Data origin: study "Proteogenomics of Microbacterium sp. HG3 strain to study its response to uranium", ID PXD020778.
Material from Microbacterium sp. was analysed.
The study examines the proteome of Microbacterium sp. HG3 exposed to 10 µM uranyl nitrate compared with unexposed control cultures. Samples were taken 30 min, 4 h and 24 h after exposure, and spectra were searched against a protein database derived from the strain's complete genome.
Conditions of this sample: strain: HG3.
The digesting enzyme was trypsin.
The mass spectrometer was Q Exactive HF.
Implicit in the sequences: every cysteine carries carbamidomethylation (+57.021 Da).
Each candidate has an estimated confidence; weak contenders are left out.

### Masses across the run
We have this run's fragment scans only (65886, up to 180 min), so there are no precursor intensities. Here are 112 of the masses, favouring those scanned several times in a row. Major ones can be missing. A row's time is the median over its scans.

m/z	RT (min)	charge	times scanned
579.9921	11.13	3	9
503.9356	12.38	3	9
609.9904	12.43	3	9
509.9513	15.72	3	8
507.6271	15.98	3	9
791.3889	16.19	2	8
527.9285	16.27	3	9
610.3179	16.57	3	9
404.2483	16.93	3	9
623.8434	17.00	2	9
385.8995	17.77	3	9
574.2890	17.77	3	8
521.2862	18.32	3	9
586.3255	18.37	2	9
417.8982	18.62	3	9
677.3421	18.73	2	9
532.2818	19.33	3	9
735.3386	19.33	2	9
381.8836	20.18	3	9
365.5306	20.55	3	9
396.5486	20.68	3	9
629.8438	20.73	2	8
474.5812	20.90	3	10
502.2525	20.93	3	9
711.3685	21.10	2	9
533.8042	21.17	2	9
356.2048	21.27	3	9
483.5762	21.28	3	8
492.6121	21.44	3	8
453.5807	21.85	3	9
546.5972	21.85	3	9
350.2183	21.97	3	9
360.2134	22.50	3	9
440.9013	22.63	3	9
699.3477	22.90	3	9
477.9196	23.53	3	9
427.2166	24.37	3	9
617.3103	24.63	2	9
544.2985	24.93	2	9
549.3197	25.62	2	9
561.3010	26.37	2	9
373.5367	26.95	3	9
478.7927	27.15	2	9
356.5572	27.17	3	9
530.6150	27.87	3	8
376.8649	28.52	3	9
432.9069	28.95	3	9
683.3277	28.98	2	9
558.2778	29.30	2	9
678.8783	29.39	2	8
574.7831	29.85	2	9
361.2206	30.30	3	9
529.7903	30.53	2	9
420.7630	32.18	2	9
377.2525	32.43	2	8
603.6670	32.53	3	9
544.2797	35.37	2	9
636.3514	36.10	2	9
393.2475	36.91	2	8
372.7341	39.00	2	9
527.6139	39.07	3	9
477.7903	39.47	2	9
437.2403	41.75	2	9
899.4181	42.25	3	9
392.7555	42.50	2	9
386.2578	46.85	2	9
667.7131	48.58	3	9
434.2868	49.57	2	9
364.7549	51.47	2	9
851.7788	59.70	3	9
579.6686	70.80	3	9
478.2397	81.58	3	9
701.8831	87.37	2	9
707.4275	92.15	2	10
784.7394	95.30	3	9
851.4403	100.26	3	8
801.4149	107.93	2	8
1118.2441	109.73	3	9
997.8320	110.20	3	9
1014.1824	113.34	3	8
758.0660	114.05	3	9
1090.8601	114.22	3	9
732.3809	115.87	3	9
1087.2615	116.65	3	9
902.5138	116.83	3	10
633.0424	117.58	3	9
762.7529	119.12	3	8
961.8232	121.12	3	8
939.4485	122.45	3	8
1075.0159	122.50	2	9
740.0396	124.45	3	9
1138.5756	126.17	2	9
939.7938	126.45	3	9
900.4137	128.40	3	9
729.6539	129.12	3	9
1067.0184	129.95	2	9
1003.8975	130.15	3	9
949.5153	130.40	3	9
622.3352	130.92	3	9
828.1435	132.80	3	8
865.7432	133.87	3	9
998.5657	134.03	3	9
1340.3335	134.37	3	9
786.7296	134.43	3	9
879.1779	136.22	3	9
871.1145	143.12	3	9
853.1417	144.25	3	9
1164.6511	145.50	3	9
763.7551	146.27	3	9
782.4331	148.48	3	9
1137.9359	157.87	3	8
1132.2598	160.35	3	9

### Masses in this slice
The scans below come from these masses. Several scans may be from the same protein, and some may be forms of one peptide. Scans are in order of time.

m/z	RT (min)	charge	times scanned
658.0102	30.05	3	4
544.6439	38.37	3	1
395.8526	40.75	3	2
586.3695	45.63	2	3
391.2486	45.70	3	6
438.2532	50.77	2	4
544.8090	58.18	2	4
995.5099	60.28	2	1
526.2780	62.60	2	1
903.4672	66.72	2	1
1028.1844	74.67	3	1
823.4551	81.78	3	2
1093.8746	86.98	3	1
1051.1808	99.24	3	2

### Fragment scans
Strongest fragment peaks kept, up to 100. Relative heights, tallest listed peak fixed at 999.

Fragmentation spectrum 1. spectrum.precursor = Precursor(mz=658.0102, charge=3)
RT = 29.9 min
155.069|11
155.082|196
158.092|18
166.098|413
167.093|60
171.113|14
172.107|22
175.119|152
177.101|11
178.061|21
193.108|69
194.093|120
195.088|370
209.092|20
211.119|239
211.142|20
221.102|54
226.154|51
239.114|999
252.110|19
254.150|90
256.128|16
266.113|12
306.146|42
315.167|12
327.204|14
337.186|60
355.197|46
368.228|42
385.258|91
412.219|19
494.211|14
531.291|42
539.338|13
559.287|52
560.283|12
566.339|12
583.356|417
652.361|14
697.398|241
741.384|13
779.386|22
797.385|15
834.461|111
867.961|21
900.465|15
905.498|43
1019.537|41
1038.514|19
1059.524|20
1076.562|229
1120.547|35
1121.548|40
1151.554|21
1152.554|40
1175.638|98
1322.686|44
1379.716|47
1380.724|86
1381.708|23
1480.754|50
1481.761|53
Possible sequences:
- HTPGVTGFVGNAHNPTPLR: secure
Fragment matches:
m/z 239.114: b2
m/z 583.356: y5
m/z 697.398: y6
m/z 211.119: a2
m/z 1076.562: y10
m/z 155.082: internal PG
m/z 175.119: y1
m/z 834.461: y7
m/z 1175.638: y11
m/z 385.258: y3
m/z 254.150: internal PGV
m/z 221.102: b2-18
m/z 1481.761: y14 M+1
m/z 559.287: internal PGVTGF
m/z 1480.754: y14
m/z 1379.716: y13
m/z 355.197: internal TPGV
m/z 1322.686: y12
m/z 905.498: y8
m/z 368.228: y3-17
m/z 306.146: internal TGF
m/z 1019.537: y9
m/z 1121.548: b12-17
m/z 1120.547: b12-18
m/z 779.386: b8-18
m/z 1059.524: y10-17
m/z 252.110: internal HN
m/z 412.219: internal PGVTG
m/z 158.092: y1-17
m/z 256.128: internal TPG
m/z 797.385: b8
m/z 566.339: y5-17
m/z 315.167: internal GVTG

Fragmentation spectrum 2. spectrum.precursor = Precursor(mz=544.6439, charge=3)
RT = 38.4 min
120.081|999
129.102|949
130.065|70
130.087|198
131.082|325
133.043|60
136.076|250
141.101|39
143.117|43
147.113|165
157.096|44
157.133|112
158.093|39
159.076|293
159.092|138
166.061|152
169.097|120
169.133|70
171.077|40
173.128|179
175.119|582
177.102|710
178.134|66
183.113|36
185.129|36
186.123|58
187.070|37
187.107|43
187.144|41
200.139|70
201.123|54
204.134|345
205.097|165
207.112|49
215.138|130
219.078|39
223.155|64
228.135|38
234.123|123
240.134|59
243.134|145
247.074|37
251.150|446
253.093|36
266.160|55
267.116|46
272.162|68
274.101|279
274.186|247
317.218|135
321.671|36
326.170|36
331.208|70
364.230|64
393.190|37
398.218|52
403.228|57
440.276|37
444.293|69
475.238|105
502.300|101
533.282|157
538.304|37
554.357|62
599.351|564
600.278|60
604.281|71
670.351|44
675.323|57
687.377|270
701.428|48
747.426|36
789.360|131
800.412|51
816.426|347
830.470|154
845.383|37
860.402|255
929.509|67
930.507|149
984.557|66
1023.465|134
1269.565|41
Possible sequences:
- LHLHFWAKPVEVR: secure
Fragment matches:
m/z 120.081: imm(F)
m/z 175.119: y1
m/z 599.351: y5
m/z 251.150: b2
m/z 816.426: b6-18
m/z 274.186: y2
m/z 533.282: internal FWAK
m/z 159.092: imm(W)
m/z 502.300: y4
m/z 984.557: y8
m/z 223.155: a2
m/z 364.230: b3
m/z 403.228: y3
m/z 398.218: internal LHF
m/z 158.093: y1-17
m/z 326.170: internal PVE

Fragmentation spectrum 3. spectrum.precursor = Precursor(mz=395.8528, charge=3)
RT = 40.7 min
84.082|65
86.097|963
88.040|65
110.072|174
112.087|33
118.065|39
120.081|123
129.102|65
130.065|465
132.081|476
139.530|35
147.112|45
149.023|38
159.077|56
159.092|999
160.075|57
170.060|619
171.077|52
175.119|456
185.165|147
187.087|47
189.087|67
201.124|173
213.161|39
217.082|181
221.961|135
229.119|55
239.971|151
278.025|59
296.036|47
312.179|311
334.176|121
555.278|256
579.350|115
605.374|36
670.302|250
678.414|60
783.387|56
Possible sequences:
- WTDLDGWHR: secure
Fragment matches:
m/z 159.092: imm(W)
m/z 86.097: imm(L/I)
m/z 175.119: y1
m/z 312.179: y2
m/z 555.278: y4
m/z 670.302: y5
m/z 217.082: internal TD
m/z 110.072: imm(H)
m/z 201.124: internal DL-28
m/z 189.087: internal TD-28
m/z 88.040: imm(D)
m/z 783.387: y6
m/z 229.119: internal DL
m/z 112.087: imm(R-17)

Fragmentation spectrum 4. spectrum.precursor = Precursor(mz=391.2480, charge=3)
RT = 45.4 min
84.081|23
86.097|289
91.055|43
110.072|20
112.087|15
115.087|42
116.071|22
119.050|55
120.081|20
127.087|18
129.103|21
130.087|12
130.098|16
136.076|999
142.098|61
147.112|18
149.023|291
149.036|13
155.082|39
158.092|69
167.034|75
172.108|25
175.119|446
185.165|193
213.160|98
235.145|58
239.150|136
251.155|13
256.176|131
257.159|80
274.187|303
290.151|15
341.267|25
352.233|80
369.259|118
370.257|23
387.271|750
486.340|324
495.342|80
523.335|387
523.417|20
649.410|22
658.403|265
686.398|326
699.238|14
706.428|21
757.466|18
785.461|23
Possible sequences:
- VRIPGYVLVR: secure
Fragment matches:
m/z 136.076: imm(Y)
m/z 387.271: y3
m/z 175.119: y1
m/z 523.335: b5
m/z 686.398: b6
m/z 486.340: y4
m/z 274.187: y2
m/z 86.097: imm(L/I)
m/z 658.403: a6
m/z 185.165: internal VL-28
m/z 239.150: b2-17
m/z 256.176: b2
m/z 369.259: b3
m/z 213.160: internal VL
m/z 257.159: y2-17
m/z 495.342: a5
m/z 352.233: b3-17
m/z 158.092: y1-17
m/z 155.082: internal PG
m/z 341.267: a3
m/z 785.461: b7
m/z 706.428: y6
m/z 757.466: a7
m/z 127.087: internal PG-28
m/z 112.087: imm(R-17)

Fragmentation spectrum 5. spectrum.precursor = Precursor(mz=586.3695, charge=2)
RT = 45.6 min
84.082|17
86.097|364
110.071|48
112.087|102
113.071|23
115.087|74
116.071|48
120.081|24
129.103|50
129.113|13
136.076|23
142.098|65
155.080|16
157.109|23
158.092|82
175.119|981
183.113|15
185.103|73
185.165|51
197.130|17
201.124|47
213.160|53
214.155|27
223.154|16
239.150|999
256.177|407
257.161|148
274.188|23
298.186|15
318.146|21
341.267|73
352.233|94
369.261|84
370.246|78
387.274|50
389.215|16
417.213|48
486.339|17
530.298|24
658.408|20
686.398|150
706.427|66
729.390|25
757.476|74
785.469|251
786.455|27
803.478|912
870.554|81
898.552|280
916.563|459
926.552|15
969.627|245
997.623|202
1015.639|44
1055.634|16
Same neutral mass as scan 4, at another charge and at about the same time. The peaks in common include scan 4's b3, b6, b7, y1, y2, y3, y4 and y6.
Possible sequences:
- VRIPGYVLVR: secure
Fragment matches:
m/z 239.150: b2-17
m/z 175.119: y1
m/z 803.478: y7
m/z 916.563: y8
m/z 256.177: b2
m/z 86.097: imm(L/I)
m/z 898.552: b8
m/z 785.469: b7
m/z 969.627: a9
m/z 997.623: b9
m/z 686.398: b6
m/z 257.161: y2-17
m/z 112.087: imm(R-17)
m/z 352.233: b3-17
m/z 369.261: b3
m/z 158.092: y1-17
m/z 870.554: a8
m/z 370.246: y3-17
m/z 757.476: a7
m/z 341.267: a3
m/z 706.427: y6
m/z 213.160: internal VL
m/z 185.165: internal VL-28
m/z 387.274: y3
m/z 417.213: internal PGYV
m/z 786.455: y7-17
m/z 530.298: internal PGYVL
m/z 136.076: imm(Y)
m/z 274.188: y2
m/z 157.109: y1-18
m/z 318.146: internal PGY
m/z 658.408: a6
m/z 486.339: y4
m/z 1055.634: y9-17
m/z 155.080: internal PG
m/z 129.113: imm(R)

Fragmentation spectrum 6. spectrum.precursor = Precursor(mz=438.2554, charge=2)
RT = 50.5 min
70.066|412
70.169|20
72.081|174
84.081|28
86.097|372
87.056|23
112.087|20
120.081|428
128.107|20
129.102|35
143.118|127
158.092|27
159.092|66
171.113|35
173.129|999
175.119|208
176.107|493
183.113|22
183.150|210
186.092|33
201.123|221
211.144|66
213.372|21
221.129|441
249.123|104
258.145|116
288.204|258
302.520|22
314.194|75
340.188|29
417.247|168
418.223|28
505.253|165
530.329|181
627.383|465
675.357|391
Possible sequences:
- FTPLELR: favoured
- FTPIELR: outside chance
I/L variants: identical fragment masses.
Fragment matches under the best match:
m/z 627.383: y5
m/z 221.129: a2
m/z 120.081: imm(F)
m/z 70.066: imm(P)
m/z 86.097: imm(L/I)
m/z 288.204: y2
m/z 183.150: internal PL-28
m/z 175.119: y1
m/z 530.329: y4
m/z 417.247: y3
m/z 249.123: b2
m/z 314.194: y5^2
m/z 211.144: internal PL
m/z 340.188: internal PLE
m/z 158.092: y1-17
m/z 112.087: imm(R-17)
Likely co-fragmented peptide: SLGLSGWR/2 at m/z 438.24, with b2 201.123, b3 258.145, y3 418.223, y4 505.253, y6 675.357

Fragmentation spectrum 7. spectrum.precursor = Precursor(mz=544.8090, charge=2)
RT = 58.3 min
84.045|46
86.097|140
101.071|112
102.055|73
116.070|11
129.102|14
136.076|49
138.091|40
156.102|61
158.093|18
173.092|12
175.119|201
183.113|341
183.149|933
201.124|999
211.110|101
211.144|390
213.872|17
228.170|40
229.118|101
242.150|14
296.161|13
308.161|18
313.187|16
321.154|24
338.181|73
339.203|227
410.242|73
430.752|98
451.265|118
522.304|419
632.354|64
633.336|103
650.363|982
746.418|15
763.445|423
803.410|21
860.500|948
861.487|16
Possible sequences:
- EVPLQALYR: favoured
- EVPIQAIYR: outside chance
- EVPIQALYR: outside chance
I/L variants: identical fragment masses.
Fragment matches under the best match:
m/z 201.124: a2
m/z 650.363: y5
m/z 860.500: y7
m/z 183.149: internal PL-28
m/z 763.445: y6
m/z 522.304: y4
m/z 211.144: internal PL
m/z 339.203: internal PLQ
m/z 175.119: y1
m/z 86.097: imm(L/I)
m/z 451.265: y3
m/z 101.071: imm(Q)
m/z 633.336: y5-17
m/z 229.118: b2
m/z 211.110: b2-18
m/z 430.752: y7^2
m/z 338.181: y2
m/z 102.055: a1
m/z 410.242: internal PLQA
m/z 136.076: imm(Y)
m/z 84.045: imm(E-18)
m/z 321.154: y2-17
m/z 158.093: y1-17
m/z 308.161: b3-18
m/z 313.187: internal LQA
m/z 746.418: y6-17
m/z 242.150: internal LQ

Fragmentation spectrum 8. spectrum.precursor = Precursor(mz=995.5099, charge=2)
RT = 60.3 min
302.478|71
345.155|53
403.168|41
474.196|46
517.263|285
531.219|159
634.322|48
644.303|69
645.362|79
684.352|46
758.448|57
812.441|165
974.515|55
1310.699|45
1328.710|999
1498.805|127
Possible sequences:
- EGSFAGLPGSISEIKPESGK: probable
Fragment matches:
m/z 1328.710: y13
m/z 517.263: y5
m/z 531.219: b6-18
m/z 1498.805: y15
m/z 645.362: y6
m/z 644.303: b7-18
m/z 758.448: y7
m/z 974.515: y9
m/z 474.196: b5-18
m/z 1310.699: y13-18
m/z 403.168: b4-18

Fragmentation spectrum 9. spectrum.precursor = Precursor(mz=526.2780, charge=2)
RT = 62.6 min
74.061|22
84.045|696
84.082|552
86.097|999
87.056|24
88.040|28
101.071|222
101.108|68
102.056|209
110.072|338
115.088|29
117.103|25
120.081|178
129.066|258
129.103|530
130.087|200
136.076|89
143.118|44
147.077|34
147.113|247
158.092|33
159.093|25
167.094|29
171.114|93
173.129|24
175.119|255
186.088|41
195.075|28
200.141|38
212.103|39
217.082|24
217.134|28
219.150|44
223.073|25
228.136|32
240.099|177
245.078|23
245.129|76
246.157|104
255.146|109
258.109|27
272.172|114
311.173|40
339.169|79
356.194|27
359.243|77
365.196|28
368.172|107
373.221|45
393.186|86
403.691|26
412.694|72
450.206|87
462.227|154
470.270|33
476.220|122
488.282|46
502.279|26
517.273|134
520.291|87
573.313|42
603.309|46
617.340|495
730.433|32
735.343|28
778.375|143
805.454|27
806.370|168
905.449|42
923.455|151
Possible sequences:
- KDADAAYAVK: favoured
Fragment matches:
m/z 84.082: imm(K-17)
m/z 129.103: y1-18
m/z 147.113: y1
m/z 130.087: y1-17
m/z 806.370: b8
m/z 462.227: y9^2
m/z 923.455: y9
m/z 778.375: a8
m/z 517.273: parent-18^2
m/z 368.172: b7^2
m/z 136.076: imm(Y)
m/z 101.108: a1
m/z 905.449: b9
m/z 88.040: imm(D)
m/z 735.343: b7
m/z 403.691: b8^2

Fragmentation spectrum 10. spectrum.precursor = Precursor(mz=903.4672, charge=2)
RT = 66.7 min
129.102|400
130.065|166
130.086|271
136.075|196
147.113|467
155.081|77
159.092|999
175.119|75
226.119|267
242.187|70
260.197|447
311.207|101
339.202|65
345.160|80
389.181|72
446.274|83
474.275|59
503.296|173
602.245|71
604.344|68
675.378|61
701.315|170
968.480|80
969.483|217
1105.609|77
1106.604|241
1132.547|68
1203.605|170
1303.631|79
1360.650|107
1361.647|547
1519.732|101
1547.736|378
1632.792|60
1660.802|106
Possible sequences:
- DSNERVPGIYATGWIK: secure
Fragment matches:
m/z 159.092: imm(W)
m/z 147.113: y1
m/z 260.197: y2
m/z 129.102: y1-18
m/z 130.086: y1-17
m/z 136.075: imm(Y)
m/z 503.296: y4
m/z 701.315: b6
m/z 1360.650: b13
m/z 446.274: y3
m/z 968.480: b9
m/z 1303.631: b12
m/z 155.081: internal PG
m/z 1105.609: y10
m/z 602.245: b5
m/z 242.187: y2-18
m/z 604.344: y5
m/z 675.378: y6

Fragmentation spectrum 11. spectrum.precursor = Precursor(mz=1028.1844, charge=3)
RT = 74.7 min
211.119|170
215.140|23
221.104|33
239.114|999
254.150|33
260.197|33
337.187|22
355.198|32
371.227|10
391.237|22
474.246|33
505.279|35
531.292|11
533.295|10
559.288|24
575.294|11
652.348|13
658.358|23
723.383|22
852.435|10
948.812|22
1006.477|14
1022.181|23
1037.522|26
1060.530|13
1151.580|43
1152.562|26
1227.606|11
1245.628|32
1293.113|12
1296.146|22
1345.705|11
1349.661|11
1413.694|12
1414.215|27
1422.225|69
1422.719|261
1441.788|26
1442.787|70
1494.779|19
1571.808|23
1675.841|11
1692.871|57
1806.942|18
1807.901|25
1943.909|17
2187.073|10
Against scan 1, this peptide measures about 1110.52 Da heavier. The peaks in common include that scan's b2. Moved by the same mass: that scan's y6 to 1807.901 (y15 here), y10 to 2187.073 (y19 here).
Possible sequences:
- HTPGVTGFVGNAHN(+0.98)PTPLRFEEAFNMLK: favoured
- HTPGVTGFVGN(+0.98)AHNPTPLRFEEAFNMLK: outside chance
The fragments leave the site open.
Fragment matches under the best match:
m/z 239.114: b2
m/z 1422.719: y26^2
m/z 211.119: a2
m/z 1692.871: y14
m/z 505.279: y4
m/z 260.197: y2
m/z 254.150: internal PGV
m/z 474.246: b5-18
m/z 221.104: b2-18
m/z 1245.628: y22^2
m/z 355.198: internal TPGV
m/z 1414.215: y26-17^2
m/z 1807.901: y15
m/z 559.288: internal PGVTGF
m/z 1022.181: parent-18^3
m/z 391.237: y3
m/z 1296.146: y23^2
m/z 723.383: y6
m/z 948.812: y26^3
m/z 1494.779: y12
m/z 652.348: y5
m/z 1413.694: y26-18^2
m/z 575.294: b6-18
m/z 1675.841: y14-17
m/z 852.435: y7
m/z 2187.073: y19

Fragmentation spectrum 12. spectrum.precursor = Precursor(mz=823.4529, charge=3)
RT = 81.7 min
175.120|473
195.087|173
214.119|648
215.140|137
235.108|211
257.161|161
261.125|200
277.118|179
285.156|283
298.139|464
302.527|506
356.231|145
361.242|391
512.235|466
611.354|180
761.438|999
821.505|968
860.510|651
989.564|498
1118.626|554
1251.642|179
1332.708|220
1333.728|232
Possible sequences:
- GGVAVARPLPAEVDFEVGETITIK: probable
Fragment matches:
m/z 761.438: y7
m/z 821.505: b9
m/z 860.510: y8
m/z 214.119: b3
m/z 1118.626: b12
m/z 989.564: y9
m/z 512.235: internal PAEVD
m/z 298.139: internal PAE
m/z 361.242: y3
m/z 285.156: b4
m/z 1332.708: b14
m/z 611.354: b7
m/z 1251.642: y11
m/z 277.118: internal FE
m/z 257.161: a4
m/z 215.140: internal TI

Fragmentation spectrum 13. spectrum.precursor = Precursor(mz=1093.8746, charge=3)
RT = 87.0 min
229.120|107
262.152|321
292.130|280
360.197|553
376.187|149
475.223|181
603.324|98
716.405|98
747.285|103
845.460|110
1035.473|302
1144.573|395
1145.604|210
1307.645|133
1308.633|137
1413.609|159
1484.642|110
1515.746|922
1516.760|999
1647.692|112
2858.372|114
Possible sequences:
- KSTLEVEDDIYQVEVPM(+15.99)EDVVEIKN(+0.98)GQR: uncertain
Fragment matches:
m/z 360.197: y3
m/z 475.223: y4
m/z 845.460: y7
m/z 716.405: y6
m/z 603.324: y5

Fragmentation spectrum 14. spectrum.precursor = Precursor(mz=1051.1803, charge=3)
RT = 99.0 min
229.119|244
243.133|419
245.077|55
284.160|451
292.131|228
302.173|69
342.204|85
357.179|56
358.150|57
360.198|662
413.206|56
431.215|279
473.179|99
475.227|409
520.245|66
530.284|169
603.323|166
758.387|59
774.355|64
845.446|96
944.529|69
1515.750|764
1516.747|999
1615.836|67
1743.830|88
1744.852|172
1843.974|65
Possible sequences:
- STLEVEDDIYQVEVPM(+15.99)EDVVEIKN(+0.98)GQR: probable
Fragment matches:
m/z 360.198: y3
m/z 284.160: b3-18
m/z 243.133: internal LE
m/z 475.227: y4
m/z 431.215: b4
m/z 229.119: internal EV
m/z 292.131: internal YQ
m/z 530.284: b5
m/z 603.323: y5
m/z 845.446: y7
m/z 342.204: internal LEV
m/z 302.173: b3
m/z 944.529: y8
m/z 520.245: internal DIYQ
m/z 774.355: b7
m/z 413.206: b4-18
m/z 357.179: internal QVE
m/z 245.077: internal ED

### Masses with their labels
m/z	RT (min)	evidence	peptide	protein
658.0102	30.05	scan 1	HTPGVTGFVGNAHNPTPLR	nusG
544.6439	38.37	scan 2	LHLHFWAKPVEVR	ferredoxin--NADP(+) reductase (A0AAJ5SKX8)
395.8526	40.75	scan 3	WTDLDGWHR	ferredoxin--NADP(+) reductase (A0AAJ5SKX8)
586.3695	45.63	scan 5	VRIPGYVLVR	nusG
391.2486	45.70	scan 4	VRIPGYVLVR	nusG
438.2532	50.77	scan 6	FTPLELR (I or L uncertain)	ferredoxin--NADP(+) reductase (A0AAJ5SKX8)
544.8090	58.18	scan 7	EVPLQALYR (I or L uncertain)	ferredoxin--NADP(+) reductase (A0AAJ5SKX8)
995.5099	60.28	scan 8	EGSFAGLPGSISEIKPESGK	nusG
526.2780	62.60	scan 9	KDADAAYAVK (uncertain)	-
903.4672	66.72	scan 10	DSNERVPGIYATGWIK	ferredoxin--NADP(+) reductase (A0AAJ5SKX8)
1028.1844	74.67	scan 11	HTPGVTGFVGNAHN(+0.98)PTPLRFEEAFNMLK (site uncertain)	nusG
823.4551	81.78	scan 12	GGVAVARPLPAEVDFEVGETITIK	nusG
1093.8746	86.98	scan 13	KSTLEVEDDIYQVEVPM(+15.99)EDVVEIKN(+0.98)GQR (uncertain)	a variant or close relative of nusG, if the peptide is right
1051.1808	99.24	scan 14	STLEVEDDIYQVEVPM(+15.99)EDVVEIKN(+0.98)GQR	a variant or close relative of nusG

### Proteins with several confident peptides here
- Scans 1, 4, 5, 8, 11, 12 and 14: 6 peptides of Transcription termination/antitermination protein NusG (nusG, A0AAJ5SHC6, Microbacterium maritypicum) or of its close relatives. Scan 13 may belong here too.
- Scans 2, 3, 6, 7 and 10: 5 peptides of ferredoxin--NADP(+) reductase (PWF71_13845, A0AAJ5SKX8, Microbacterium maritypicum). These scans cover residues 203-209, 269-281, 312-320, 352-367 and 417-425 of its 457 residues.